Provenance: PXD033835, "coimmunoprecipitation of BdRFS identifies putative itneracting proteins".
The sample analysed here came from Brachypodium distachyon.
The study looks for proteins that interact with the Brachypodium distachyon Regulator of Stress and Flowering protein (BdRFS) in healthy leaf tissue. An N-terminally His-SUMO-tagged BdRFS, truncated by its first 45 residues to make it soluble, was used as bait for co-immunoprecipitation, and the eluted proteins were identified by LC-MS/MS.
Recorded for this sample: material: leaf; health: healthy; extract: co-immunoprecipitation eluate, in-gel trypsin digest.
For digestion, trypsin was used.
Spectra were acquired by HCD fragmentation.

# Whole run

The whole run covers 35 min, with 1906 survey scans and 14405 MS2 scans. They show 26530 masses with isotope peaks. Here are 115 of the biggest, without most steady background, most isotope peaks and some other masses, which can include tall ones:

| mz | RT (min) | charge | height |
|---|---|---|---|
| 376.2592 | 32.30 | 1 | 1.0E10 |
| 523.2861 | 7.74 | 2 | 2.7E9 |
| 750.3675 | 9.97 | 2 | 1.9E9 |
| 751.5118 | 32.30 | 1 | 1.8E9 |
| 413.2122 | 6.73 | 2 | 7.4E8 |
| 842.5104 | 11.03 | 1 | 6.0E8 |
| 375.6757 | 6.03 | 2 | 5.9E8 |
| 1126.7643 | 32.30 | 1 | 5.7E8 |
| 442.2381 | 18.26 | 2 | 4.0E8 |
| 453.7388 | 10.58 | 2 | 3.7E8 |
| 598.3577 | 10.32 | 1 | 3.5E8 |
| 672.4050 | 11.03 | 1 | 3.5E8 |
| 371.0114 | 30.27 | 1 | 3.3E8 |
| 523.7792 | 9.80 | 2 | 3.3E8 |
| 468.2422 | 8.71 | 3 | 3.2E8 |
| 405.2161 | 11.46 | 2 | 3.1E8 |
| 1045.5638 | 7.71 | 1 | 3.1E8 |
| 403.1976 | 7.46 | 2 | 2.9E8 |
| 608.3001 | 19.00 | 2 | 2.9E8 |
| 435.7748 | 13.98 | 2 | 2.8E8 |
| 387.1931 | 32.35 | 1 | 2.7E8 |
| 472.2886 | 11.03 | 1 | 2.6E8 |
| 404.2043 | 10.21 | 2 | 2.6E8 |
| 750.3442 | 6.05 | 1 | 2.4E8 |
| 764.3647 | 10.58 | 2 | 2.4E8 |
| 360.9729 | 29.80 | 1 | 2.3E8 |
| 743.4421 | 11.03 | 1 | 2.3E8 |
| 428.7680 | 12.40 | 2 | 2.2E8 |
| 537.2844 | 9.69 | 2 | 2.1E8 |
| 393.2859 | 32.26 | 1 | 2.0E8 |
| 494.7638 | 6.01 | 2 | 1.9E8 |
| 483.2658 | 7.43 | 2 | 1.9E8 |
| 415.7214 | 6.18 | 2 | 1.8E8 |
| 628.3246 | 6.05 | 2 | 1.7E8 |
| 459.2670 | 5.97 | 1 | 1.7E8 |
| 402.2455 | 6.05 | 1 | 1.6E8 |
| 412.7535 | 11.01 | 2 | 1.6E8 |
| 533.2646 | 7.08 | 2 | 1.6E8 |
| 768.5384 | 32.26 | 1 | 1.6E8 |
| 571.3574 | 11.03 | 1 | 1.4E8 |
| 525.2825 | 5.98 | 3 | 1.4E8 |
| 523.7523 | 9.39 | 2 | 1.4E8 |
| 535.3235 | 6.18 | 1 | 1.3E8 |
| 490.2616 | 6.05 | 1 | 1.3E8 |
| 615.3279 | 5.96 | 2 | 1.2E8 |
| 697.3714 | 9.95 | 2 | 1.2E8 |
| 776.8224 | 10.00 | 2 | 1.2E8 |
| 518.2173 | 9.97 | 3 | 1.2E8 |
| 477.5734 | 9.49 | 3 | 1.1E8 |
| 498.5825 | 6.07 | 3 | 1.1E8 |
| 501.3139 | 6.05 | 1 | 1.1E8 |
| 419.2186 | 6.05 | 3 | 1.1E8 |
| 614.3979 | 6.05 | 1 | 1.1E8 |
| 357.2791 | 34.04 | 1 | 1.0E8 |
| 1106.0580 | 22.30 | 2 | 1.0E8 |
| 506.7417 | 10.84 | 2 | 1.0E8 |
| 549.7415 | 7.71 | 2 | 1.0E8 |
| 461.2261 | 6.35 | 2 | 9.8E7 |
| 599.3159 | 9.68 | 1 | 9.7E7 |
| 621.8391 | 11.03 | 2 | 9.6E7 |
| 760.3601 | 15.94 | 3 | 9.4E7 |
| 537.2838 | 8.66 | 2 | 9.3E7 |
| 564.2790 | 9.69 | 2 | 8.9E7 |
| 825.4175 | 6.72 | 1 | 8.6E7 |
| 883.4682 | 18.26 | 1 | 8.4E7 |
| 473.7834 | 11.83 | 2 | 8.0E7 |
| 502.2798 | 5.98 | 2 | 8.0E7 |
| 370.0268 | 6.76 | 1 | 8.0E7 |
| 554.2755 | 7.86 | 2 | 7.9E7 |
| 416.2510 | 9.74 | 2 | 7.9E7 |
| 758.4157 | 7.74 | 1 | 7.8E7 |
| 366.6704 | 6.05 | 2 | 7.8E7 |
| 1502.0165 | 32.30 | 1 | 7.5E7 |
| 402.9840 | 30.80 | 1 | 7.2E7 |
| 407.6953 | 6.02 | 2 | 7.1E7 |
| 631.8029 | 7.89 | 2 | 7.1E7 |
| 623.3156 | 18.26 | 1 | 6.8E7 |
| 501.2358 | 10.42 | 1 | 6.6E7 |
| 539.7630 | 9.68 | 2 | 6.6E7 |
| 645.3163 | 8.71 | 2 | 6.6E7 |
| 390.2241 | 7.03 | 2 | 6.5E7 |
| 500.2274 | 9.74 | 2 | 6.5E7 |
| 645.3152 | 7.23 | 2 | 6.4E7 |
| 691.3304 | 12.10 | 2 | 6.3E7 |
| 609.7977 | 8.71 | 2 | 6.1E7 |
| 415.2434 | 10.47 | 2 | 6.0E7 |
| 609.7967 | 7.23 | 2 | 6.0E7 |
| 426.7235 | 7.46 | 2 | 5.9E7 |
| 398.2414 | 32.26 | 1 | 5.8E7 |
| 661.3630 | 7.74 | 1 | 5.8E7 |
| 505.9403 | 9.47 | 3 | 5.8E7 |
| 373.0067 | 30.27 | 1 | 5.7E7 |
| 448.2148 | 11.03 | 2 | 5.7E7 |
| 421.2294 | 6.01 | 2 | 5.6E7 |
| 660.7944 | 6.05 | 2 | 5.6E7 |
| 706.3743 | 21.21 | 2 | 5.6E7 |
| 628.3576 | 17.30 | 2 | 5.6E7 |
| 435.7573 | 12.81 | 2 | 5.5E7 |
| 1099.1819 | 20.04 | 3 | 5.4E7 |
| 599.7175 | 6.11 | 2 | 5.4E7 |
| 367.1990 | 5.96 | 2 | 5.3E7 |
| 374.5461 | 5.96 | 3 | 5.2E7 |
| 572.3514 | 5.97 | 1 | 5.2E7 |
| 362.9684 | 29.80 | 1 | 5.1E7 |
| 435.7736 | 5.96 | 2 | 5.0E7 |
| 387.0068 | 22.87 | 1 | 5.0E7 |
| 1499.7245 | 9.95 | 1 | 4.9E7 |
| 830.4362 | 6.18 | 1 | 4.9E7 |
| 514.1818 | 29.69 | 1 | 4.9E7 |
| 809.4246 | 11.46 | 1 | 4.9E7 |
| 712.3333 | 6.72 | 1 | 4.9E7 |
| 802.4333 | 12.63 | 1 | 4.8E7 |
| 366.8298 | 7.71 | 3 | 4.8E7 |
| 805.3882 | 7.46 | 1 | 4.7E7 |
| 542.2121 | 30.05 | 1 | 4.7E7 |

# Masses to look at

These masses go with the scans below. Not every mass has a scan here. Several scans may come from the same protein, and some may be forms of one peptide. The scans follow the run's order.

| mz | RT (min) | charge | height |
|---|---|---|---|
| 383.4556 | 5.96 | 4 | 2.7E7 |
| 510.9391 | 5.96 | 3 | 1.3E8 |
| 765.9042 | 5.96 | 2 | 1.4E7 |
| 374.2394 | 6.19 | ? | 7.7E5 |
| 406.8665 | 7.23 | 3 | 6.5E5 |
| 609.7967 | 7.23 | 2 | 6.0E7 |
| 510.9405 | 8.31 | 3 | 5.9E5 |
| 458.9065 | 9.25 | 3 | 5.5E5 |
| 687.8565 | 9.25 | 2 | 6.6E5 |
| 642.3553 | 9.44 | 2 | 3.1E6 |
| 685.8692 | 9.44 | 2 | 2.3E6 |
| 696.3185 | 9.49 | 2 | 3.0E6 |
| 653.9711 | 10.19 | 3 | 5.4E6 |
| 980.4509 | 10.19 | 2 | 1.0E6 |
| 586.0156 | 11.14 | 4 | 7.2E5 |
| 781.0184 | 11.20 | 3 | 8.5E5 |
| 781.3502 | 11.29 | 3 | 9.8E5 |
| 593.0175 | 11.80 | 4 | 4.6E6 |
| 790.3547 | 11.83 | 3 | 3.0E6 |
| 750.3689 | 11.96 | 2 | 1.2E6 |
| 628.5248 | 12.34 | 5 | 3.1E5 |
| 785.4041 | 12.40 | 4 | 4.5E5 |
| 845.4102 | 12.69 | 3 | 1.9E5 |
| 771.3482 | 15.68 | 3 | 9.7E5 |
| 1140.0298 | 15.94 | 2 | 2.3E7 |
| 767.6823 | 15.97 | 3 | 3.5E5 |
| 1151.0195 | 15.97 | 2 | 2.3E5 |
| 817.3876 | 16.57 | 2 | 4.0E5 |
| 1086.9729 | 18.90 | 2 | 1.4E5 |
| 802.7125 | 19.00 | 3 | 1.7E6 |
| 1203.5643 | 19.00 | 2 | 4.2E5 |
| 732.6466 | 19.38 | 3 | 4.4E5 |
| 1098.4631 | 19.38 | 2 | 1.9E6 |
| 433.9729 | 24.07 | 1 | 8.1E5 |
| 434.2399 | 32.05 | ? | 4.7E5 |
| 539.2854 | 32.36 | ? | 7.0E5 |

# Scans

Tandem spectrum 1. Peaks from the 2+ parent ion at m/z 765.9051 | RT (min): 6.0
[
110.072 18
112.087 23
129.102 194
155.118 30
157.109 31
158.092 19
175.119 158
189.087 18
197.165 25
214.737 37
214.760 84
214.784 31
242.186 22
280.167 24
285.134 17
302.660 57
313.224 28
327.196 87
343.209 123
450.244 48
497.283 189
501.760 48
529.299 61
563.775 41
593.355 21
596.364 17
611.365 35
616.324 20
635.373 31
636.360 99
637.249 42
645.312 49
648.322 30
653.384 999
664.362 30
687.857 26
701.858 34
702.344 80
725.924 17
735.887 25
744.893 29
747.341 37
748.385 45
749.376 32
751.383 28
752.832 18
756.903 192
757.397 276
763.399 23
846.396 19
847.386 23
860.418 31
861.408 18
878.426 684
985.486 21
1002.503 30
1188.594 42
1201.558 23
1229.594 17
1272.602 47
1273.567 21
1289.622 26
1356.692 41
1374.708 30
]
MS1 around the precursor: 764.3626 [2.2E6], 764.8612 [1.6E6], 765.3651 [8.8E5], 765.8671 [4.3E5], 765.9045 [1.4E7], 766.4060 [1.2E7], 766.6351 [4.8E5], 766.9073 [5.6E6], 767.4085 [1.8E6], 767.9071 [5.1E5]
Ions assigned: 653.384 = y6, 878.426 = b8, 757.397 = p-NH3 2+, 756.903 = p-H2O 2+, 175.119 = y1, 343.209 = y3, 636.360 = y6-NH3, 529.299 = b5, 645.312 = y12 2+, 501.760 = y9 2+, 1272.602 = y12-NH3, 1188.594 = b11, 1356.692 = b13, 701.858 = y13 2+, 157.109 = y1-H2O, 860.418 = b8-H2O, 1002.503 = y9, 751.383 = y7-NH3, 313.224 = b3, 1289.622 = y12, 763.399 = b7, 112.087 = immonium R-NH3, 1201.558 = y11-NH3, 242.186 = b2, 985.486 = y9-NH3, 616.324 = b6, 158.092 = y1-NH3, 596.364 = y5
Peptide matches:
#1 KIASESFDGPRPAR, probability 0.99
Protein: Uncharacterized protein (LOC100827723, I1IQE0)

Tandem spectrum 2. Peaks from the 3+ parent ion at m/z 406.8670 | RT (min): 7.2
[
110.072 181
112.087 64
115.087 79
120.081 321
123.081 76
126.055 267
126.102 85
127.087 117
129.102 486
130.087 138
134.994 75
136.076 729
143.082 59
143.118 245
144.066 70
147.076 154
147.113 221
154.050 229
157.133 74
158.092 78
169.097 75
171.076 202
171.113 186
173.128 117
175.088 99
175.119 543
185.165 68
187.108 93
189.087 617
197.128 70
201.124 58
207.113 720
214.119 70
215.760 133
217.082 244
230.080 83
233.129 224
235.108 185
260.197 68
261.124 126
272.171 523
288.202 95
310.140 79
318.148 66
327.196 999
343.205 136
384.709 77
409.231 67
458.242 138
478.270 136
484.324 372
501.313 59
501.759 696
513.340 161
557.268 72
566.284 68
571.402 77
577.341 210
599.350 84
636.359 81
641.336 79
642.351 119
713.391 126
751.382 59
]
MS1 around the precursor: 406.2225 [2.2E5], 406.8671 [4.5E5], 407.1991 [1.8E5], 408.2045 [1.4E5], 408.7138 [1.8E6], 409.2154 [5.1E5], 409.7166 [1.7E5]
Against scan 1, this peptide measures about 312.22 Da lighter. Recurring here: that scan's y1, y3 and y9 2+. Moved by the same mass: that scan's b5 to 217.082 (b2 here).
Ions assigned: 327.196 = y6 2+, 501.759 = y9 2+, 189.087 = a2, 175.119 = y1, 120.081 = immonium F, 217.082 = b2, 458.242 = y8 2+, 343.205 = y3, 636.359 = y6-NH3, 158.092 = y1-NH3, 384.709 = y7 2+, 566.284 = y10 2+, 112.087 = immonium R-NH3, 751.382 = y7-NH3
Peptide matches:
#1 SESFDGPRPAR, probability 0.99
Protein: Uncharacterized protein (LOC100827723, I1IQE0)

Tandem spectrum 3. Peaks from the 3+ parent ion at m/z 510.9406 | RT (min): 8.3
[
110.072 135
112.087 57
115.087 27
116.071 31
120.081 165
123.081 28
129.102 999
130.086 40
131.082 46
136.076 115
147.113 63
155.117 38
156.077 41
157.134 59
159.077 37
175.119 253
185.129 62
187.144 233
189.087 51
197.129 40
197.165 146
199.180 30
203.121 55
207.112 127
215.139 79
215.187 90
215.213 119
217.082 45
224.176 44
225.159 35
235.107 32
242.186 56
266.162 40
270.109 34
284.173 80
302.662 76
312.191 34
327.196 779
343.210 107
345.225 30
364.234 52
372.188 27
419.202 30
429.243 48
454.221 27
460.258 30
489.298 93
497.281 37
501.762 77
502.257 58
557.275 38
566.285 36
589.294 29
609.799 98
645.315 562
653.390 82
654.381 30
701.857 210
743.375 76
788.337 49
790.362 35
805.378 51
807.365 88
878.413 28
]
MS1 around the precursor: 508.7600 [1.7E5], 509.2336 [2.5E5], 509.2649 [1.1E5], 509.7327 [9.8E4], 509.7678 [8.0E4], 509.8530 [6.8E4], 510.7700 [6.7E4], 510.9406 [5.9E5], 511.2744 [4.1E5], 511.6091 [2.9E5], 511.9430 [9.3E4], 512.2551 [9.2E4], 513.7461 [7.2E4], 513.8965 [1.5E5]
Same neutral mass as scan 1, in a different charge state, but 2 min later. The peaks in common include scan 1's b2, y1, y3, y6, y9 2+, y12 2+ and y13 2+.
Ions assigned: 327.196 = y6 2+, 645.315 = y12 2+, 175.119 = y1, 701.857 = y13 2+, 120.081 = immonium F, 343.210 = y3, 609.799 = y11 2+, 653.390 = y6, 501.762 = y9 2+, 112.087 = immonium R-NH3, 242.186 = b2, 224.176 = b2-H2O, 557.275 = y10-H2O 2+, 566.285 = y10 2+, 225.159 = b2-NH3, 270.109 = int DGP
Peptide matches:
#1 KIASESFDGPRPAR, probability 0.99
Protein: Uncharacterized protein (LOC100827723, I1IQE0)

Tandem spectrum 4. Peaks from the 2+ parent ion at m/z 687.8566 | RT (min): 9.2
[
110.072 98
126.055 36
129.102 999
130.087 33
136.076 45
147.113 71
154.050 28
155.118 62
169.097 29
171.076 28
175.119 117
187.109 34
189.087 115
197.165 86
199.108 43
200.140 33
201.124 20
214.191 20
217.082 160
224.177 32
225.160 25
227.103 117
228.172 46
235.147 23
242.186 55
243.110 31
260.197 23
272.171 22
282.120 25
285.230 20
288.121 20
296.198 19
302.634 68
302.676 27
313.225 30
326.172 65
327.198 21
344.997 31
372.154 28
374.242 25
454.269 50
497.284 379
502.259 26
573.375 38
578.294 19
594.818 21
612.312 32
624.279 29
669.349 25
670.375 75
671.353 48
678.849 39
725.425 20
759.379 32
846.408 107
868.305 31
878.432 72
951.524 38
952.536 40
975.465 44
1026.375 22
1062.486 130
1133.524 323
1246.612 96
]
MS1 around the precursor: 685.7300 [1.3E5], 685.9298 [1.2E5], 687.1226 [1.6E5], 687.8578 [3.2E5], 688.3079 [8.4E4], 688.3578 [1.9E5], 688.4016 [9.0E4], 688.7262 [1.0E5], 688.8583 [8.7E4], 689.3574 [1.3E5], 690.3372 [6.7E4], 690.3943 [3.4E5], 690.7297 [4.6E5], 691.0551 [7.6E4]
Compared with scan 1, this peptide measures about 156.10 Da lighter. The peaks in common include that scan's b2, b3 and b8. Shifted by that mass: scan 1's y3 to 187.109 (y2 here), y6 to 497.284 (y5 here), y9 to 846.408 (y8 here), y12 to 1133.524 (y11 here).
Ions assigned: 497.284 = y5, 1133.524 = y11, 1062.486 = y10, 846.408 = y8, 1246.612 = y12, 878.432 = b8, 242.186 = b2, 975.465 = y9, 678.849 = p-H2O 2+, 187.109 = y2, 224.177 = b2-H2O, 612.312 = y6, 759.379 = y7, 313.225 = b3, 169.097 = y2-H2O, 225.160 = b2-NH3, 214.191 = a2, 288.121 = int ASE, 285.230 = a3, 296.198 = b3-NH3
Peptide matches:
#1 KIASESFDGPRPA, probability 0.99
Protein: Uncharacterized protein (LOC100827723, I1IQE0)

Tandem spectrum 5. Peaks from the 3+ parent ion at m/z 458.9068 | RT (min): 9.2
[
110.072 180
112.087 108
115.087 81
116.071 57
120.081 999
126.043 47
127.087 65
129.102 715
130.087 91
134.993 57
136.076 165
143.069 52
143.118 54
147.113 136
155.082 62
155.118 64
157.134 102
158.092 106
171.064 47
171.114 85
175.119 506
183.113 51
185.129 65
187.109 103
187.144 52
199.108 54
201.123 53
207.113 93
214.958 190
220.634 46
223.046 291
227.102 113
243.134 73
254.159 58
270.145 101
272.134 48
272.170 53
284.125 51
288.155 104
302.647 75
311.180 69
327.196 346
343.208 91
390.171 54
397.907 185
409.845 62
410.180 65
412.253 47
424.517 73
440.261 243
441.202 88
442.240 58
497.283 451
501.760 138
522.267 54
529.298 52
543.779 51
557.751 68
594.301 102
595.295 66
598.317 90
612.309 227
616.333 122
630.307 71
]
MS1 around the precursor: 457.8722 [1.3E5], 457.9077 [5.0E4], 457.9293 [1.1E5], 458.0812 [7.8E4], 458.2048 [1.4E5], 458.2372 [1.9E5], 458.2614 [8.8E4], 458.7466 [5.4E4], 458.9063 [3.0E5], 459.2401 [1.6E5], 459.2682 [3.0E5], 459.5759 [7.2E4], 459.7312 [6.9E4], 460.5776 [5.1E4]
Same neutral mass as scan 4, at another charge and at about the same time. The peaks in common include scan 4's y2, y5 and y6.
Ions assigned: 120.081 = immonium F, 497.283 = y5, 440.261 = y4, 612.309 = y6, 616.333 = b6, 112.087 = immonium R-NH3, 187.109 = y2, 594.301 = y6-H2O, 343.208 = y3, 598.317 = b6-H2O, 311.180 = int GPR, 529.298 = b5, 220.634 = y4 2+
Peptide matches:
#1 KIASESFDGPRPA, probability 0.99
Protein: Uncharacterized protein (LOC100827723, I1IQE0)

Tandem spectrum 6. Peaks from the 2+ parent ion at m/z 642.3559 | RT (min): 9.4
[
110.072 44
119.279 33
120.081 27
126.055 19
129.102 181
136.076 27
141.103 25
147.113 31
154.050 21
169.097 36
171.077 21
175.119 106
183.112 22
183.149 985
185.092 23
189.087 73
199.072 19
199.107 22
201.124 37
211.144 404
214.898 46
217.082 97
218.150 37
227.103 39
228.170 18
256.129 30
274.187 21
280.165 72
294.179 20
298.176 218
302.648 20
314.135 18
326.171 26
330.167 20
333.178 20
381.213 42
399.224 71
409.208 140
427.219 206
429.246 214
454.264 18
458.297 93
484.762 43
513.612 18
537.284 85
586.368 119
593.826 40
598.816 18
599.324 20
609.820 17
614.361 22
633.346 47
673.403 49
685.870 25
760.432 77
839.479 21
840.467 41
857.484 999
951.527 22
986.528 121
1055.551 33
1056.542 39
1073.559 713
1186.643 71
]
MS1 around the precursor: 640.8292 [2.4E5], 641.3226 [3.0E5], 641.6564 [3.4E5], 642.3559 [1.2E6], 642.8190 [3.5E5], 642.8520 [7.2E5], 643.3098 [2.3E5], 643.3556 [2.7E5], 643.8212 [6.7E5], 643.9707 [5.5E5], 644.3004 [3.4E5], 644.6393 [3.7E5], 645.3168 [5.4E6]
Ions assigned: 857.484 = y8, 183.149 = a2, 1073.559 = y10, 211.144 = b2, 298.176 = b3, 429.246 = y8 2+, 427.219 = b4, 409.208 = b4-H2O, 986.528 = y9, 586.368 = y5, 175.119 = y1, 217.082 = int SE, 537.284 = y10 2+, 760.432 = y7, 189.087 = int SE-CO, 280.165 = b3-H2O, 399.224 = a4, 1186.643 = y11, 673.403 = y6, 633.346 = p-H2O 2+, 484.762 = y9-H2O 2+, 593.826 = y11 2+, 227.103 = int EP, 1056.542 = y10-NH3, 201.124 = int IS, 1055.551 = y10-H2O, 185.092 = int PS, 199.107 = int EP-CO, 183.112 = int IS-H2O, 839.479 = y8-H2O, 274.187 = y2, 330.167 = int ISE, 199.072 = int SE-H2O, 228.170 = int KV, 314.135 = int SEP
Peptide matches:
#1 PISEPSSPSKVR, probability 0.99
Protein: Uncharacterized protein (LOC100827723, I1IQE0)

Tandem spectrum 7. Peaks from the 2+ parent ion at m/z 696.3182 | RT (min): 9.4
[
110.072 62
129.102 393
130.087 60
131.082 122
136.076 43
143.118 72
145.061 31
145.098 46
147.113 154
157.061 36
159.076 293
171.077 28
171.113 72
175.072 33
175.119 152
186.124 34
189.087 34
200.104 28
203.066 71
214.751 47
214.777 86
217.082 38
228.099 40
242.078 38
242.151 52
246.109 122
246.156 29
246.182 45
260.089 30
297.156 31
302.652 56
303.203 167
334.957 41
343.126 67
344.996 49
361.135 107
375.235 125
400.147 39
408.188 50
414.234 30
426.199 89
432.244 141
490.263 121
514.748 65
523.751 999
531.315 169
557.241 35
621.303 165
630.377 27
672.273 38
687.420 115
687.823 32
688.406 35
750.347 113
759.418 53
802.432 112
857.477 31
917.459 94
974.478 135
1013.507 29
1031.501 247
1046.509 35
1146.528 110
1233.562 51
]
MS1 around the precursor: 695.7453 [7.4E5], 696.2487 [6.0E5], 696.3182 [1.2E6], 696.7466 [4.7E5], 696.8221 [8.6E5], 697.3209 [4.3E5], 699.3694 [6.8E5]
Ions assigned: 129.102 = y1-H2O, 159.076 = b2, 1031.501 = y11, 531.315 = y5, 303.203 = y3, 147.113 = y1, 432.244 = y4, 974.478 = y10, 246.109 = b3, 131.082 = a2, 802.432 = y8, 1146.528 = y12, 361.135 = b4, 917.459 = y9, 343.126 = b4-H2O, 130.087 = y1-NH3, 1233.562 = y13, 246.182 = y2, 228.099 = b3-H2O, 400.147 = b5-H2O, 242.078 = int GSD-H2O, 260.089 = int GSD, 414.234 = y4-H2O, 630.377 = y6
Peptide matches:
#1 TGSDGGDDGVVEGVK, probability 0.99
Protein: Uncharacterized protein (LOC100827723, I1IQE0)

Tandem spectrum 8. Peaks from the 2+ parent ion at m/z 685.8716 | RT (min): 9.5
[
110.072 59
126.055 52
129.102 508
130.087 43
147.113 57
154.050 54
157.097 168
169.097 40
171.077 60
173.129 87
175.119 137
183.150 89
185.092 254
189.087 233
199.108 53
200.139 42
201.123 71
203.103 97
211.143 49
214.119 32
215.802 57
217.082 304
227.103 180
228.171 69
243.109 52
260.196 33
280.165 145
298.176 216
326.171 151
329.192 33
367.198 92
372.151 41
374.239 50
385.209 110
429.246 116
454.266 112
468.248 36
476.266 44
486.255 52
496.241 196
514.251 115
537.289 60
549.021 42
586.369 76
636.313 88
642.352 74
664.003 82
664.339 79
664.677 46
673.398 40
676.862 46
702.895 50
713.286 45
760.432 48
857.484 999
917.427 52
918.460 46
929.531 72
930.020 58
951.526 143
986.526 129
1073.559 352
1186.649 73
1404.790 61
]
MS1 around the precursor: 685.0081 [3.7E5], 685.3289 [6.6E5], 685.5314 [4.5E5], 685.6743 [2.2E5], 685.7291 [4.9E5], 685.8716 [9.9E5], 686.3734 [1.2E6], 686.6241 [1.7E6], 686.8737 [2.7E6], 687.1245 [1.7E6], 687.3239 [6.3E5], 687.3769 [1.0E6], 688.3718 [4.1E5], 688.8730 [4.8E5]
Relative to scan 6, this peptide measures about 87.03 Da heavier. The two peak together, so the shorter may have broken off the longer in the ion source. Recurring here: scan 6's y6, y7, y8, y8 2+, y9, y10, y10 2+ and y11. Moved by the same mass: scan 6's b2 to 298.176 (b3 here), b3 to 385.209 (b4 here), b4 to 514.251 (b5 here).
Ions assigned: 857.484 = y8, 1073.559 = y10, 217.082 = int SE, 185.092 = b2, 189.087 = int SE-CO, 298.176 = b3, 496.241 = b5-H2O, 227.103 = int EP, 157.097 = a2, 280.165 = b3-H2O, 175.119 = y1, 986.526 = y9, 429.246 = y8 2+, 514.251 = b5, 385.209 = b4, 367.198 = b4-H2O, 183.150 = int PI-CO, 173.129 = int IS-CO, 586.369 = y5, 642.352 = y12 2+, 1186.649 = y11, 201.123 = int IS, 228.171 = int KV, 537.289 = y10 2+, 199.108 = int EP-CO, 486.255 = a5, 211.143 = int PI, 760.432 = y7, 676.862 = p-H2O 2+, 673.398 = y6
Peptide matches:
#1 SPISEPSSPSKVR, probability 0.99
Protein: Uncharacterized protein (LOC100827723, I1IQE0)

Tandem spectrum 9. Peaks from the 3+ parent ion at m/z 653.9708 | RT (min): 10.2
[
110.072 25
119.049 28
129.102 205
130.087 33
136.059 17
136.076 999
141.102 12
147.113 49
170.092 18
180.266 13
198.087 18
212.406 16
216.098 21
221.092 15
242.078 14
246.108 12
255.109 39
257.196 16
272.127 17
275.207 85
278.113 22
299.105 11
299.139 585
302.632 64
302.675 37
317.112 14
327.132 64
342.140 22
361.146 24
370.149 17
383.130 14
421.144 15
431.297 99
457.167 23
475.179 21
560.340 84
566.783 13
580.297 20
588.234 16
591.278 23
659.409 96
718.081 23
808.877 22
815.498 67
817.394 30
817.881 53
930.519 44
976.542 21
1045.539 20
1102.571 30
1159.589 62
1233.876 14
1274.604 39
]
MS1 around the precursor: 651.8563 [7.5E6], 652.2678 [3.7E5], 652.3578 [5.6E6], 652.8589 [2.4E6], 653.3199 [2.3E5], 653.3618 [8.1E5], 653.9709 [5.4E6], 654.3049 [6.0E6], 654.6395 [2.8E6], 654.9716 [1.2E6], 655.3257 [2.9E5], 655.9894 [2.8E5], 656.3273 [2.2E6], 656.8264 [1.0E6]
Ions assigned: 136.076 = immonium Y, 299.139 = a2, 129.102 = y1-H2O, 431.297 = y4, 659.409 = y6, 275.207 = y2, 560.340 = y5, 815.498 = y8, 327.132 = b2, 1159.589 = y12, 147.113 = y1, 930.519 = y9, 1274.604 = y13, 130.087 = y1-NH3, 817.394 = y18 2+, 1102.571 = y11, 278.113 = int YGG, 808.877 = y18-NH3 2+, 216.098 = int GGT, 1045.539 = y10, 580.297 = y12 2+, 198.087 = int GGT-H2O, 257.196 = y2-H2O, 221.092 = int YG, 246.108 = int TGS
Peptide matches:
#1 YYGGTGSDGGDDGVVEGVKK, probability 0.99
Protein: Uncharacterized protein (LOC100827723, I1IQE0)

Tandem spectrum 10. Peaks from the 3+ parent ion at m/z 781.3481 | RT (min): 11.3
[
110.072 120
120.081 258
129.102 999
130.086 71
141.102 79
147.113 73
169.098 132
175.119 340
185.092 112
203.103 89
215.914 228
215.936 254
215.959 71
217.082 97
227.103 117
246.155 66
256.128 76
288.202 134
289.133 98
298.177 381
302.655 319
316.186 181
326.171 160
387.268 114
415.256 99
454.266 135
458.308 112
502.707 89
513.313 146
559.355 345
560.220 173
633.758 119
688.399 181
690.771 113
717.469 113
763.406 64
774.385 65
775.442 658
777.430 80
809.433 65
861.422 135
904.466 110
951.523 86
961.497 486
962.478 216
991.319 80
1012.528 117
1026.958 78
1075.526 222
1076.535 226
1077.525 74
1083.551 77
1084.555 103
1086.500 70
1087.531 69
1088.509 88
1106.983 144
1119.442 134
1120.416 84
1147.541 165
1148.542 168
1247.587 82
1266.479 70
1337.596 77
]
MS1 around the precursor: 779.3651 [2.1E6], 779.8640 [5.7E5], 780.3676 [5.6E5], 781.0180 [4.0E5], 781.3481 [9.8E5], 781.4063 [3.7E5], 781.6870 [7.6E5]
Ions assigned: 775.442 = y7, 961.497 = y9, 559.355 = y5, 175.119 = y1, 120.081 = immonium F, 1076.535 = y10 isotope, 1075.526 = y10, 688.399 = y6, 560.220 = b9 2+, 1106.983 = y19 2+, 1119.442 = b9, 288.202 = y2, 633.758 = b10 2+, 387.268 = y3, 690.771 = b11 2+, 458.308 = y4, 904.466 = y8, 289.133 = b2, 502.707 = b8 2+, 1026.958 = y18 2+
Peptide matches:
#1 KC[+57.0215]AERDEDDFNGESETAVLR picked at isotope +1, probability 0.80
#2 KC[+57.0215]AERDEDDFN[+0.9840]GESETAVLR, probability 0.10
Protein: Uncharacterized protein (LOC100827723, I1IQE0)

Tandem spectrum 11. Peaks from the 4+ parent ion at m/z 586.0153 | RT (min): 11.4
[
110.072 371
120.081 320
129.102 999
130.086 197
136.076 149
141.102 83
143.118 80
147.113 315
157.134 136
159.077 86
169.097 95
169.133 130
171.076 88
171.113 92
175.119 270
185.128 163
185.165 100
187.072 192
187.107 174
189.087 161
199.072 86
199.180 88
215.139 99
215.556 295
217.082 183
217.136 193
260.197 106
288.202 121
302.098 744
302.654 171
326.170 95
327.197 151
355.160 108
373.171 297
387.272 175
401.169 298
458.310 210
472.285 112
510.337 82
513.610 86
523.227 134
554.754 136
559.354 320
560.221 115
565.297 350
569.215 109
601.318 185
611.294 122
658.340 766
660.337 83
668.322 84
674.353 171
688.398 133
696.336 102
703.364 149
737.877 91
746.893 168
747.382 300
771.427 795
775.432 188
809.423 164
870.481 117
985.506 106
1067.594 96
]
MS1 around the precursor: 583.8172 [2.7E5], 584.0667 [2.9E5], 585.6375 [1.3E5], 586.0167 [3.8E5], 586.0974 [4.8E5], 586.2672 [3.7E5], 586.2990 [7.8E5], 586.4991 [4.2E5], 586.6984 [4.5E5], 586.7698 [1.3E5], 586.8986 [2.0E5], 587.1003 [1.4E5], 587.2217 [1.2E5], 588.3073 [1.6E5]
Ions assigned: 120.081 = immonium F, 559.354 = y5, 175.119 = y1, 458.310 = y4, 775.432 = y7, 387.272 = y3, 688.398 = y6, 288.202 = y2, 560.221 = b9 2+
Peptide matches:
#1 KC[+57.0215]AERDEDDFNGESETAVLR, probability 0.90
Protein: Uncharacterized protein (LOC100827723, I1IQE0)

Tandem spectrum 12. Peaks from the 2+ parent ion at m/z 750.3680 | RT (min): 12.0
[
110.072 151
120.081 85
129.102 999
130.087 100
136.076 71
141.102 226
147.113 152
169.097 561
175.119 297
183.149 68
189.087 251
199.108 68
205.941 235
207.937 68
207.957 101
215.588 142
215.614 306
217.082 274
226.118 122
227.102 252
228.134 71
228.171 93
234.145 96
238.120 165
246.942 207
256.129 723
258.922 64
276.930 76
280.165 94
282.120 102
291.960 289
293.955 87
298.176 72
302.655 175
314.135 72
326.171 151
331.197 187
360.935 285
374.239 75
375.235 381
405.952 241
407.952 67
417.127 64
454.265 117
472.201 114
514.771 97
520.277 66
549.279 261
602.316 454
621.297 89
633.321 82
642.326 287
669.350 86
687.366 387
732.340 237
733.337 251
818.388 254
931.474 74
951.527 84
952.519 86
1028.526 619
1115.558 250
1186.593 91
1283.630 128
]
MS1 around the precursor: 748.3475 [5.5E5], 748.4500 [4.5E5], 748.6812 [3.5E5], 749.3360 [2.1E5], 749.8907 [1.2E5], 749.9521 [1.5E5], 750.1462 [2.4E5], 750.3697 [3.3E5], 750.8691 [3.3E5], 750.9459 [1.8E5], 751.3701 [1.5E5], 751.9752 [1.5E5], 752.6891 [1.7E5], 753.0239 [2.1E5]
Ions assigned: 129.102 = y1-H2O, 256.129 = int PAS, 1028.526 = y10, 602.316 = y6, 642.326 = y13 2+, 217.082 = b2, 549.279 = y11-H2O 2+, 818.388 = y8, 189.087 = a2, 1115.558 = y11, 331.197 = y3, 238.120 = int PAS-H2O, 147.113 = y1, 472.201 = b5, 130.087 = y1-NH3, 514.771 = y10 2+, 234.145 = y2, 280.165 = int SPI-H2O, 1186.593 = y12, 633.321 = y13-H2O 2+, 931.474 = y9, 298.176 = int SPI, 314.135 = b3
Peptide matches:
#1 SEPASPISEPSSPSK, probability 0.99
Protein: Uncharacterized protein (LOC100827723, I1IQE0)

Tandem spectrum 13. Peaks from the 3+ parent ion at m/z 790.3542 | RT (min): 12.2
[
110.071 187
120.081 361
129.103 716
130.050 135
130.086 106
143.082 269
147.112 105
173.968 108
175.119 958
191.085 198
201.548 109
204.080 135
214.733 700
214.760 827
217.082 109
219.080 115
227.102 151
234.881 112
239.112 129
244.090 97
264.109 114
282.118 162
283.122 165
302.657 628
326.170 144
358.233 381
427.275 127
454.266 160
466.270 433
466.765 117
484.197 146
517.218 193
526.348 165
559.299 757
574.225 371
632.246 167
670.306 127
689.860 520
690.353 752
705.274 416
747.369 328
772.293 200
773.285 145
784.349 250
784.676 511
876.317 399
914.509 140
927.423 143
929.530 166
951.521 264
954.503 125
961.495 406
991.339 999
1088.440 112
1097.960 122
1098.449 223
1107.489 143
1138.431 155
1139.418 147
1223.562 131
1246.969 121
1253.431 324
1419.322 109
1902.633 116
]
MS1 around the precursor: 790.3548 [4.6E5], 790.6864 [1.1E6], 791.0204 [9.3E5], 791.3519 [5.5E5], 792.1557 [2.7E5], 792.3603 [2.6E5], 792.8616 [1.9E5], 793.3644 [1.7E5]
Ions assigned: 991.339 = b8, 175.119 = y1, 559.299 = y10 2+, 689.860 = y12 2+, 784.676 = p-NH3 3+, 466.270 = y8 2+, 876.317 = b7, 358.233 = y6 2+, 120.081 = immonium F, 747.369 = y13 2+, 784.349 = p-H2O 3+, 517.218 = b4, 632.246 = b5, 526.348 = y4-NH3, 1138.431 = b9, 914.509 = y8-NH3, 204.080 = a2, 427.275 = y3-NH3, 1097.960 = b19 2+, 217.082 = int ES
Peptide matches:
#1 C[+57.0215]AERDEDDFNGESETAVLRR, probability 0.90
Protein: Uncharacterized protein (LOC100827723, I1IQE0)

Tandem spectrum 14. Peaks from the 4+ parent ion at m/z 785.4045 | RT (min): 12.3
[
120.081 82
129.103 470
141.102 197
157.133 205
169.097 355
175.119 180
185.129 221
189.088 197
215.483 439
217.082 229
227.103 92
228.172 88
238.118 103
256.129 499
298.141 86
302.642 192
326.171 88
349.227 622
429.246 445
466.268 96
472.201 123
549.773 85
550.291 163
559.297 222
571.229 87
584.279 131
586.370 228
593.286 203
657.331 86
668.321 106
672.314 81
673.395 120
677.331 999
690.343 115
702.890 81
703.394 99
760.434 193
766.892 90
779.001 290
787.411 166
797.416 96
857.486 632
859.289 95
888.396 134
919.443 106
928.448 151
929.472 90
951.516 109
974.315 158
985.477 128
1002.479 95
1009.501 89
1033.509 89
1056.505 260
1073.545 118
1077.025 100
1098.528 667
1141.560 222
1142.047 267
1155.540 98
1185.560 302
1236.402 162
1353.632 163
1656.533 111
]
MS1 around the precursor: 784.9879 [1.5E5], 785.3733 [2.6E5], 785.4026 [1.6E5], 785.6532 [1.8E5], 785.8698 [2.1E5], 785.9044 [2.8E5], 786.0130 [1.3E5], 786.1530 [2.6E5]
Relative to scan 8, this peptide measures about 1767.86 Da heavier. Recurring here: that scan's y1, y5, y6, y7, y8, y8 2+ and y10.
Ions assigned: 857.486 = y8, 256.129 = int PAS, 429.246 = y8 2+, 586.370 = y5, 1141.560 = b22 2+, 185.129 = b2, 157.133 = a2, 760.434 = y7, 175.119 = y1, 928.448 = b18 2+, 985.477 = y28 3+, 673.395 = y6, 1073.545 = y10, 919.443 = b18-H2O 2+, 238.118 = int PAS-H2O, 1077.025 = b21 2+, 466.268 = int PASPI, 1033.509 = b20 2+, 298.141 = int EPA, 120.081 = immonium F
Peptide matches:
#1 IASESFDGPRPARSEPASPISEPSSPSKVR, probability 0.90
Protein: Uncharacterized protein (LOC100827723, I1IQE0)

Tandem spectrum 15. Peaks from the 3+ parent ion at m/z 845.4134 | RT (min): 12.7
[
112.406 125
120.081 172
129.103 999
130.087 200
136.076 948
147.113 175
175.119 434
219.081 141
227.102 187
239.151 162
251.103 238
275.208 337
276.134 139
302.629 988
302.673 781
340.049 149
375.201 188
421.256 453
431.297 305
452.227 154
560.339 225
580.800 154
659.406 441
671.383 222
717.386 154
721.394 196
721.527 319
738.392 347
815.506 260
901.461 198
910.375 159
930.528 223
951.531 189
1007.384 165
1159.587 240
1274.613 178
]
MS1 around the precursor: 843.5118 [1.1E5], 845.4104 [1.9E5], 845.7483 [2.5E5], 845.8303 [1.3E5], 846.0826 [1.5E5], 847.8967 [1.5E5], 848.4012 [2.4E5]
Relative to scan 9, this peptide measures about 574.33 Da heavier. The peaks in common include that scan's y2, y4, y5, y6, y8, y9, y12 and y13. Shifted by that mass: that scan's b2 to 901.461 (b7 here).
Ions assigned: 129.103 = y1-H2O, 136.076 = immonium Y, 659.406 = y6, 738.392 = b6, 275.208 = y2, 431.297 = y4, 815.506 = y8, 1159.587 = y12, 560.339 = y5, 930.528 = y9, 130.087 = y1-NH3, 901.461 = b7, 1274.613 = y13, 147.113 = y1, 120.081 = b2-NH3 2+, 239.151 = b2-NH3
Peptide matches:
#1 VRFTAYYGGTGSDGGDDGVVEGVKK, probability 0.90
Protein: Uncharacterized protein (LOC100827723, I1IQE0)

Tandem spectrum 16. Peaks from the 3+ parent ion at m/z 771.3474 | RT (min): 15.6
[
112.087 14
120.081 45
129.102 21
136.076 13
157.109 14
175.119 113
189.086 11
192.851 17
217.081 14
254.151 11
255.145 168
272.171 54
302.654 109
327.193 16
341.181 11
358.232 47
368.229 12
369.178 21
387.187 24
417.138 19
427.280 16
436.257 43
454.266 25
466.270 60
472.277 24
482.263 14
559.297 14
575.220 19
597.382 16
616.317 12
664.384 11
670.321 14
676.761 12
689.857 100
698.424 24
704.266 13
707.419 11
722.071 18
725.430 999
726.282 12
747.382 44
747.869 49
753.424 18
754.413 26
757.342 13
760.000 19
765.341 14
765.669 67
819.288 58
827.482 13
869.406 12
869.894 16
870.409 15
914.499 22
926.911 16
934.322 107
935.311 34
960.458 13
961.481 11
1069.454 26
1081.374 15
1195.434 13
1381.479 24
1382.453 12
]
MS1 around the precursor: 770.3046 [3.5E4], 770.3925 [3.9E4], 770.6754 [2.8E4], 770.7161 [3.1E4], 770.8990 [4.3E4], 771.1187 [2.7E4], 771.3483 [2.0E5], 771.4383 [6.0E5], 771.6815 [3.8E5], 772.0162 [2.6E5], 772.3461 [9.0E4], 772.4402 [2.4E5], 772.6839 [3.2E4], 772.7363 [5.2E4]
Against scan 13, this peptide measures about 57.02 Da lighter. Recurring here: scan 13's y1, y6 2+, y8 2+, y10 2+, y12 2+ and y13 2+. Moved by the same mass, divided by the ion's charge: that scan's b5 to 575.220, b7 to 819.288, b8 to 934.322, b19 2+ to 1069.454.
Ions assigned: 175.119 = y1, 934.322 = b8, 689.857 = y12 2+, 765.669 = p-NH3 3+, 466.270 = y8 2+, 819.288 = b7, 358.232 = y6 2+, 120.081 = immonium F, 747.382 = y13 2+, 1069.454 = b19 2+, 698.424 = y6-NH3, 1381.479 = b12, 914.499 = y8-NH3, 575.220 = b5, 427.280 = y3-NH3, 926.911 = y16 2+, 597.382 = y5-NH3, 1081.374 = b9, 112.087 = immonium R-NH3, 559.297 = y10 2+, 157.109 = y1-H2O, 765.341 = p-H2O 3+, 704.266 = b6, 827.482 = y7-NH3, 1195.434 = b10, 616.317 = y11 2+, 869.406 = y15 2+
Peptide matches:
#1 CAERDEDDFNGESETAVLRR, probability 0.99
Protein: Uncharacterized protein (LOC100827723, I1IQE0)

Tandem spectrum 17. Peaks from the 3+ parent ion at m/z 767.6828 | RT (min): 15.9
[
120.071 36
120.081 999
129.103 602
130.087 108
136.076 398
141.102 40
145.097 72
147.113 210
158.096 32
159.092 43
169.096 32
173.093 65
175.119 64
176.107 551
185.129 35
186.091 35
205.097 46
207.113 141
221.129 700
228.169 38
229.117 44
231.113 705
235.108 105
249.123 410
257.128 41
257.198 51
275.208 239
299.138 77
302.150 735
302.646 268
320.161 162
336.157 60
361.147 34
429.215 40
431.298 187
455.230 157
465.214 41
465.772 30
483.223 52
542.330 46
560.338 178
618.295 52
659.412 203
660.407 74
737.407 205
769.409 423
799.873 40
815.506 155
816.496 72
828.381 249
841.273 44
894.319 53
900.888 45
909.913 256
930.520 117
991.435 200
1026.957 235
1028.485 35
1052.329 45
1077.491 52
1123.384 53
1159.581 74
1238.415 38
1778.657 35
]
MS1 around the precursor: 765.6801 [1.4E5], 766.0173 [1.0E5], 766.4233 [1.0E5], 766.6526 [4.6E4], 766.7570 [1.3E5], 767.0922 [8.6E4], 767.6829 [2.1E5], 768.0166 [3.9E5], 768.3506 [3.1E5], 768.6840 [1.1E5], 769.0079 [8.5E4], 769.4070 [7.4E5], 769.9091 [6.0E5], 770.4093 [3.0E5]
Against scan 15, the neutral mass is about 233.19 Da lighter. Recurring here: scan 15's y1, y2, y4, y5, y6, y8, y9 and y12.
Ions assigned: 120.081 = immonium F, 302.150 = b3-H2O, 231.113 = b2-H2O, 221.129 = a2, 129.103 = y1-H2O, 249.123 = b2, 136.076 = immonium Y, 909.913 = y19 2+, 828.381 = y18 2+, 275.208 = y2, 1026.957 = y21 2+, 147.113 = y1, 659.412 = y6, 991.435 = y20 2+, 431.298 = y4, 560.338 = y5, 320.161 = b3, 455.230 = a4, 815.506 = y8, 207.113 = int AY-CO, 930.520 = y9, 130.087 = y1-NH3, 235.108 = int AY, 1159.581 = y12, 145.097 = int TA-CO, 173.093 = int TA, 336.157 = int TAY, 483.223 = b4, 1077.491 = y22 2+, 257.198 = y2-H2O, 542.330 = y5-H2O, 900.888 = y19-H2O 2+, 229.117 = int VE, 465.214 = b4-H2O, 799.873 = y17 2+, 228.169 = int VK, 465.772 = y9 2+
Peptide matches:
#1 FTAYYGGTGSDGGDDGVVEGVKK, carrying a sodium ion in place of a proton (+21.982 Da) at an undetermined site, probability 0.90
Protein: Uncharacterized protein (LOC100827723, I1IQE0)

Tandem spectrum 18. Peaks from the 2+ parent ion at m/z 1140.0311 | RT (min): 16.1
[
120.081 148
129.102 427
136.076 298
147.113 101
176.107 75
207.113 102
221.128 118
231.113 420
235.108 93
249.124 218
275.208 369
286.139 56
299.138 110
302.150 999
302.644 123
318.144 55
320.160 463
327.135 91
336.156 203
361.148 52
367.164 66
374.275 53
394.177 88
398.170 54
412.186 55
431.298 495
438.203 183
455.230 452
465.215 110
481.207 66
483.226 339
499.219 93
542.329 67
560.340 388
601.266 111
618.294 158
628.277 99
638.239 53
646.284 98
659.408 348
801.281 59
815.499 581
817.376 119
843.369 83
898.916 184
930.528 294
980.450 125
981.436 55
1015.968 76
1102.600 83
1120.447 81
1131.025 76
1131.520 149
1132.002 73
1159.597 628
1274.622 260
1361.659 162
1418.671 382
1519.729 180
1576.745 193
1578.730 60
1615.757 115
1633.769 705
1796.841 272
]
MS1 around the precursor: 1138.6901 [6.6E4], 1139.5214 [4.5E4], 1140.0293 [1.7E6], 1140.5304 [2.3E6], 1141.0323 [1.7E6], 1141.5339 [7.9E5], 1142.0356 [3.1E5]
Compared with scan 17, the neutral mass is about 21.98 Da lighter. The peaks in common include that scan's y1, y2, y4, y5, y6, y8, y9 and y12. Moved by the same mass, divided by the ion's charge: that scan's y19 2+ to 898.916, y20 2+ to 980.450, y21 2+ to 1015.968.
Ions assigned: 302.150 = b3-H2O, 1633.769 = y18, 1159.597 = y12, 815.499 = y8, 431.298 = y4, 320.160 = b3, 455.230 = a4, 129.102 = y1-H2O, 231.113 = b2-H2O, 560.340 = y5, 1418.671 = y15, 275.208 = y2, 659.408 = y6, 483.226 = b4, 136.076 = immonium Y, 930.528 = y9, 1796.841 = y19, 1274.622 = y13, 249.124 = b2, 336.156 = int TAY, 1576.745 = y17, 898.916 = y19 2+, 1519.729 = y16, 1361.659 = y14, 618.294 = a5, 1131.520 = p-NH3 2+, 120.081 = immonium F, 980.450 = y20 2+, 221.128 = a2, 1615.757 = y18-H2O, 465.215 = b4-H2O, 299.138 = int YY-CO, 207.113 = int AY-CO, 147.113 = y1, 628.277 = b5-H2O, 646.284 = b5, 235.108 = int AY, 499.219 = int TAYY, 327.135 = int YY, 843.369 = b8-H2O, 1131.025 = p-H2O 2+, 1015.968 = y21 2+, 542.329 = y5-H2O, 286.139 = int VEG, 318.144 = int TAY-H2O, 398.170 = int AYY, 374.275 = y3
Peptide matches:
#1 FTAYYGGTGSDGGDDGVVEGVKK, probability 0.99
Protein: Uncharacterized protein (LOC100827723, I1IQE0)

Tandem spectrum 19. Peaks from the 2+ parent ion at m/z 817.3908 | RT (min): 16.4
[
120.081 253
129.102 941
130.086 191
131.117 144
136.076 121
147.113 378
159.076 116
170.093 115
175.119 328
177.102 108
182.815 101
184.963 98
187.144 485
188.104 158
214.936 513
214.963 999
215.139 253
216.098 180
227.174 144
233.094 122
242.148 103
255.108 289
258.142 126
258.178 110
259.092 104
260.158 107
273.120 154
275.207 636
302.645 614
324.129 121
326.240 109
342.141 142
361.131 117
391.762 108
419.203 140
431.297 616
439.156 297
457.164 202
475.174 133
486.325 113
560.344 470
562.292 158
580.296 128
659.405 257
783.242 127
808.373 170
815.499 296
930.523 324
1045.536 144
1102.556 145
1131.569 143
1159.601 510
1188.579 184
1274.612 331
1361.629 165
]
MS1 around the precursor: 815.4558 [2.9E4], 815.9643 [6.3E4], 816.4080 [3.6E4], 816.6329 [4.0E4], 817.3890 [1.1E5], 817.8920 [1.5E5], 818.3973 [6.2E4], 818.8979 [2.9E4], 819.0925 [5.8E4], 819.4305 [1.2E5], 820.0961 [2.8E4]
Against scan 9, this peptide measures about 326.12 Da lighter. Recurring here: scan 9's y6, y8, y9, y10, y11, y12, y12 2+ and y13.
Ions assigned: 129.102 = y1-H2O, 275.207 = y2, 431.297 = y4, 1159.601 = y12, 560.344 = y5, 147.113 = y1, 1274.612 = y13, 930.523 = y9, 815.499 = y8, 255.108 = b4-H2O, 659.405 = y6, 457.164 = b6-H2O, 130.086 = y1-NH3, 216.098 = b3, 808.373 = p-H2O 2+, 1361.629 = y14, 188.104 = a3, 273.120 = b4, 1102.556 = y11, 1045.536 = y10, 342.141 = b5-H2O, 475.174 = b6, 580.296 = y12 2+, 159.076 = int GT, 258.178 = y2-NH3
Peptide matches:
#1 GGTGSDGGDDGVVEGVKK, probability 0.99
Protein: Uncharacterized protein (LOC100827723, I1IQE0)

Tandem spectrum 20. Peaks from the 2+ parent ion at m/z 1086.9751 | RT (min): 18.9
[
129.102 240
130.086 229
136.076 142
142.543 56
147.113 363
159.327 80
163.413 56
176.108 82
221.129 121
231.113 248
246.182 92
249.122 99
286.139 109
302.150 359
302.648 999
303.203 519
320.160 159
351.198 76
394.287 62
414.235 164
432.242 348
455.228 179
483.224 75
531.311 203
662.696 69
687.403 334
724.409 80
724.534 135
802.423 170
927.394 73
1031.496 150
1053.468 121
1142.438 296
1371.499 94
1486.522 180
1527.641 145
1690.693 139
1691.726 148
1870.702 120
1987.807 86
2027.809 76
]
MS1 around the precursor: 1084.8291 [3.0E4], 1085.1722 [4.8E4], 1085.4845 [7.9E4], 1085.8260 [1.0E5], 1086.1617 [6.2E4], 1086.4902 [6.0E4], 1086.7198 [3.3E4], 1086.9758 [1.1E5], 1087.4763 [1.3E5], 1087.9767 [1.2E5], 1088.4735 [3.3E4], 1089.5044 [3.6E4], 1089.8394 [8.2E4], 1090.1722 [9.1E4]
Against scan 17, the neutral mass is about 128.09 Da lighter. Recurring here: that scan's b2, b3, b4 and y1. Moved by the same mass: that scan's y4 to 303.203 (y3 here), y5 to 432.242 (y4 here), y6 to 531.311 (y5 here), y8 to 687.403 (y7 here), y9 to 802.423 (y8 here).
Ions assigned: 303.203 = y3, 147.113 = y1, 302.150 = b3-H2O, 432.242 = y4, 687.403 = y7, 1142.438 = b11, 231.113 = b2-H2O, 129.102 = y1-H2O, 130.086 = y1-NH3, 531.311 = y5, 1486.522 = b15, 455.228 = a4, 802.423 = y8, 414.235 = y4-H2O, 320.160 = b3, 1031.496 = y11, 1527.641 = y17, 136.076 = immonium Y, 1690.693 = y18, 221.129 = a2, 1870.702 = b19, 286.139 = int VEG, 249.122 = b2, 1371.499 = b14, 246.182 = y2, 483.224 = b4, 927.394 = y19 2+
Peptide matches:
#1 FTAYYGGTGSDGGDDGVVEGVK + a sodium ion in place of a proton (+21.982 Da) (site open), probability 0.90
Protein: Uncharacterized protein (LOC100827723, I1IQE0)

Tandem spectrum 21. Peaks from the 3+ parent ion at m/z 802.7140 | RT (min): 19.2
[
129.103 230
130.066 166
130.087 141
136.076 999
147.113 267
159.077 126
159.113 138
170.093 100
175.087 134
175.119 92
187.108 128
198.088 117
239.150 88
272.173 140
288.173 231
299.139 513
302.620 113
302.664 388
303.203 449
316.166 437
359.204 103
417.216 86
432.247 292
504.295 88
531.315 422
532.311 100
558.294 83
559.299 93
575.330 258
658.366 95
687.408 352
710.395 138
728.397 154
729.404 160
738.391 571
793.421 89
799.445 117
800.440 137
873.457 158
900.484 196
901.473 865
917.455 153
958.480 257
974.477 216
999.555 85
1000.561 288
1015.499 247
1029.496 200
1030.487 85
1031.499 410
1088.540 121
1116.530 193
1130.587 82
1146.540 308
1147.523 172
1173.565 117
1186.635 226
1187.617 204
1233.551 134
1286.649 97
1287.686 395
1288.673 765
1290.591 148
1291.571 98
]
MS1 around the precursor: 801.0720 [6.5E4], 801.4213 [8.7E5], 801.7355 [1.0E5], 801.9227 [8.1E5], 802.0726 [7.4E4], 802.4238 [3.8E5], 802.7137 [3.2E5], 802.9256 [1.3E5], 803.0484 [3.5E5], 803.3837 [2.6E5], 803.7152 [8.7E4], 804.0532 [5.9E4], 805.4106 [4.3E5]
Relative to scan 15, the neutral mass is about 128.10 Da lighter. Shared peaks include scan 15's b6, b7 and y1. Shifted by that mass: scan 15's y4 to 303.203 (y3 here), y5 to 432.247 (y4 here), y6 to 531.315 (y5 here), y8 to 687.408 (y7 here), y12 to 1031.499 (y11 here).
Ions assigned: 136.076 = immonium Y, 901.473 = b7, 738.391 = b6, 303.203 = y3, 531.315 = y5, 1031.499 = y11, 687.408 = y7, 1146.540 = y12, 432.247 = y4, 147.113 = y1, 575.330 = b5, 958.480 = b8, 1015.499 = b9, 288.173 = b5 2+, 129.103 = y1-H2O, 974.477 = y10, 1116.530 = b10, 917.455 = y9, 1290.591 = y14, 130.087 = y1-NH3, 710.395 = a6, 1233.551 = y13, 159.077 = int GT, 1173.565 = b11, 504.295 = b4, 239.150 = b2-NH3, 558.294 = b5-NH3
Peptide matches:
#1 VRFTAYYGGTGSDGGDDGVVEGVK, probability 0.99
Protein: Uncharacterized protein (LOC100827723, I1IQE0)

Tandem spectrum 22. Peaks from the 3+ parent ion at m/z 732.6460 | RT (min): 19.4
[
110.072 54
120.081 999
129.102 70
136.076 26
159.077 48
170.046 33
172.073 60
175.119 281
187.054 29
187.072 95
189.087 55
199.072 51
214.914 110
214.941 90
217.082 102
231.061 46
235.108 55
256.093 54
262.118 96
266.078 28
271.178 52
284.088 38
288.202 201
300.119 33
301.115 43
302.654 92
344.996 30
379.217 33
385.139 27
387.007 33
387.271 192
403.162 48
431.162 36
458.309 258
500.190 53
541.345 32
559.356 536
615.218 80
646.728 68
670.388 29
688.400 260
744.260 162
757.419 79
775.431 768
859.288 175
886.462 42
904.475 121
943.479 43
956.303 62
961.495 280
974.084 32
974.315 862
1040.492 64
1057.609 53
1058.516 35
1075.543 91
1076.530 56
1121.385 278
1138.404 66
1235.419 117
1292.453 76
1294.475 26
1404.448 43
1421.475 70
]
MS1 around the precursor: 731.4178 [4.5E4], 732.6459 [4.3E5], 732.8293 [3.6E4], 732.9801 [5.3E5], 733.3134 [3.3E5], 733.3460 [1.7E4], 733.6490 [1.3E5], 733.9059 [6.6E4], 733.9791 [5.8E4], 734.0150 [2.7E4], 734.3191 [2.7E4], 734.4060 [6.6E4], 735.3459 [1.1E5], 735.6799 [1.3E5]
Against scan 11, this peptide measures about 145.12 Da lighter. The peaks in common include that scan's y1, y2, y3, y4, y5, y6 and y7.
Ions assigned: 120.081 = immonium F, 974.315 = b8, 775.431 = y7, 559.356 = y5, 175.119 = y1, 961.495 = y9, 1121.385 = b9, 688.400 = y6, 458.309 = y4, 288.202 = y2, 387.271 = y3, 859.288 = b7, 744.260 = b6, 904.475 = y8, 1235.419 = b10, 217.082 = int ES, 262.118 = int FN, 187.072 = int GE, 1075.543 = y10, 615.218 = b5, 757.419 = y7-H2O, 1292.453 = b11, 646.728 = b11 2+, 956.303 = b8-H2O, 172.073 = int NG, 189.087 = int ES-CO, 500.190 = b4, 271.178 = y2-NH3, 199.072 = int ES-H2O, 159.077 = int GE-CO, 231.061 = int DD, 301.115 = int NGE, 943.479 = y9-H2O, 886.462 = y8-H2O, 1058.516 = y10-NH3, 379.217 = y7-H2O 2+, 541.345 = y5-H2O, 187.054 = a2, 670.388 = y6-H2O
Peptide matches:
#1 C[+39.9949]AERDEDDFNGESETAVLR, probability 0.70
Protein: Uncharacterized protein (LOC100827723, I1IQE0), if the peptide is right

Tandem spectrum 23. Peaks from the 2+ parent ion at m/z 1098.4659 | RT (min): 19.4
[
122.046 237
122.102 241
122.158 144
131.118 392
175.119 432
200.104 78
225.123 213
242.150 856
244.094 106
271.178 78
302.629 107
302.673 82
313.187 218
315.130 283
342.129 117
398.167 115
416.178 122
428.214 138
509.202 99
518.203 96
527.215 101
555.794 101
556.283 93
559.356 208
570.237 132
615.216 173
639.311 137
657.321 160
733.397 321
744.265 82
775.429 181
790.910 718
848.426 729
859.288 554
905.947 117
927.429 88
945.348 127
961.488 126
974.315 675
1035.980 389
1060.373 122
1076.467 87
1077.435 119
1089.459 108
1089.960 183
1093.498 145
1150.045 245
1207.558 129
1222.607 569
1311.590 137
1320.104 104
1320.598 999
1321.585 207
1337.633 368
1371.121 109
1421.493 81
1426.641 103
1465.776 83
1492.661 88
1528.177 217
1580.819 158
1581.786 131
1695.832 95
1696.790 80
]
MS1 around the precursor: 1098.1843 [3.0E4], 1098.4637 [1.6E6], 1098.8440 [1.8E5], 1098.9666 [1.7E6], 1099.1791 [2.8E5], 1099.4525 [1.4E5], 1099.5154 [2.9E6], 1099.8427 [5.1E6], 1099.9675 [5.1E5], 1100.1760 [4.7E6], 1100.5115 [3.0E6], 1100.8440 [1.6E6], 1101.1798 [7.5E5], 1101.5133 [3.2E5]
Ions assigned: 1320.598 = y12-NH3, 974.315 = b8, 1222.607 = y11, 859.288 = b7, 175.119 = y1, 1337.633 = y12, 559.356 = y5, 1089.960 = p-H2O 2+ isotope, 775.429 = y7, 615.216 = b5, 961.488 = y9, 1089.459 = p-H2O 2+, 744.265 = b6, 1421.493 = b12, 271.178 = y2-NH3
Peptide matches:
#1 C[+39.9949]AERDEDDFNGESETAVLR, probability 0.35
Protein: Uncharacterized protein (LOC100827723, I1IQE0), if the peptide is right

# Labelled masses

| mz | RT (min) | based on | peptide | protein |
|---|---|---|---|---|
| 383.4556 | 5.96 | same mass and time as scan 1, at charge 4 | KIASESFDGPRPAR | Uncharacterized protein (I1IQE0) |
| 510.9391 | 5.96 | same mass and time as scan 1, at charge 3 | KIASESFDGPRPAR | Uncharacterized protein (I1IQE0) |
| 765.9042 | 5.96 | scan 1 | KIASESFDGPRPAR | Uncharacterized protein (I1IQE0) |
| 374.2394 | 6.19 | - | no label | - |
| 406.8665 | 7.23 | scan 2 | SESFDGPRPAR | Uncharacterized protein (I1IQE0) |
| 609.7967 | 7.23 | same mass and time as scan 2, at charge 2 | SESFDGPRPAR | Uncharacterized protein (I1IQE0) |
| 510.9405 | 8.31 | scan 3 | KIASESFDGPRPAR | Uncharacterized protein (I1IQE0) |
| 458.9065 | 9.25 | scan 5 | KIASESFDGPRPA | Uncharacterized protein (I1IQE0) |
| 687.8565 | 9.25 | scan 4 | KIASESFDGPRPA | Uncharacterized protein (I1IQE0) |
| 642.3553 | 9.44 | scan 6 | PISEPSSPSKVR | Uncharacterized protein (I1IQE0) |
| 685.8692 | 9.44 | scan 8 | SPISEPSSPSKVR | Uncharacterized protein (I1IQE0) |
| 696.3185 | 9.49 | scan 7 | TGSDGGDDGVVEGVK | Uncharacterized protein (I1IQE0) |
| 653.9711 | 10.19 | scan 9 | YYGGTGSDGGDDGVVEGVKK | Uncharacterized protein (I1IQE0) |
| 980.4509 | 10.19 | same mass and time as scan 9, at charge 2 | YYGGTGSDGGDDGVVEGVKK | Uncharacterized protein (I1IQE0) |
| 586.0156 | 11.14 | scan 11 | KC[+57.0215]AERDEDDFNGESETAVLR | Uncharacterized protein (I1IQE0) |
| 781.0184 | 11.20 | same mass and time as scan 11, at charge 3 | KC[+57.0215]AERDEDDFNGESETAVLR | Uncharacterized protein (I1IQE0) |
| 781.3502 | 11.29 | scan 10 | KC[+57.0215]AERDEDDFNGESETAVLR picked at isotope +1 (uncertain) | Uncharacterized protein (I1IQE0) |
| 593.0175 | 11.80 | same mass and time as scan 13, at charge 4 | C[+57.0215]AERDEDDFNGESETAVLRR | Uncharacterized protein (I1IQE0) |
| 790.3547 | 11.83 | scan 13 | C[+57.0215]AERDEDDFNGESETAVLRR | Uncharacterized protein (I1IQE0) |
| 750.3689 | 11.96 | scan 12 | SEPASPISEPSSPSK | Uncharacterized protein (I1IQE0) |
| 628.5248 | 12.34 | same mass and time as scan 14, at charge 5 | IASESFDGPRPARSEPASPISEPSSPSKVR | Uncharacterized protein (I1IQE0) |
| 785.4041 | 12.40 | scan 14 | IASESFDGPRPARSEPASPISEPSSPSKVR | Uncharacterized protein (I1IQE0) |
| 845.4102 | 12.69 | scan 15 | VRFTAYYGGTGSDGGDDGVVEGVKK | Uncharacterized protein (I1IQE0) |
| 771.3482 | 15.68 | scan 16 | CAERDEDDFNGESETAVLRR | Uncharacterized protein (I1IQE0) |
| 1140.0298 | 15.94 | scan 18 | FTAYYGGTGSDGGDDGVVEGVKK | Uncharacterized protein (I1IQE0) |
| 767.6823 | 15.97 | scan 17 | FTAYYGGTGSDGGDDGVVEGVKK with a sodium ion in place of a proton (+21.982 Da) (unlocalised) | Uncharacterized protein (I1IQE0) |
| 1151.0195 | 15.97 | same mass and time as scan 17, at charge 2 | FTAYYGGTGSDGGDDGVVEGVKK with a sodium ion in place of a proton (+21.982 Da) (unlocalised) | Uncharacterized protein (I1IQE0) |
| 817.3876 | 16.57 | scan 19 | GGTGSDGGDDGVVEGVKK | Uncharacterized protein (I1IQE0) |
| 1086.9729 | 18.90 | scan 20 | FTAYYGGTGSDGGDDGVVEGVK + a sodium ion in place of a proton (+21.982 Da) (site open) | Uncharacterized protein (I1IQE0) |
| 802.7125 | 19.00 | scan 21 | VRFTAYYGGTGSDGGDDGVVEGVK | Uncharacterized protein (I1IQE0) |
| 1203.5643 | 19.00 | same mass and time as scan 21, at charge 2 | VRFTAYYGGTGSDGGDDGVVEGVK | Uncharacterized protein (I1IQE0) |
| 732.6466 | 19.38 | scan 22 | C[+39.9949]AERDEDDFNGESETAVLR (uncertain) | Uncharacterized protein (I1IQE0), if the peptide is right |
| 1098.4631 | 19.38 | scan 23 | C[+39.9949]AERDEDDFNGESETAVLR (only a guess) | Uncharacterized protein (I1IQE0), if the peptide is right |
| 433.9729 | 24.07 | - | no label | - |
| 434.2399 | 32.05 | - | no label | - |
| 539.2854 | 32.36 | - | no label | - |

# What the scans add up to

- Scans 1, 2, 3, 4, 5, 6, 7, 8, 9, 10, 11, 12, 13, 14, 15, 16, 17, 18, 19, 20 and 21: 16 peptides of Uncharacterized protein (LOC100827723, I1IQE0). These scans cover residues 70-143 of its 221 residues. Scans 22 and 23 may belong here too.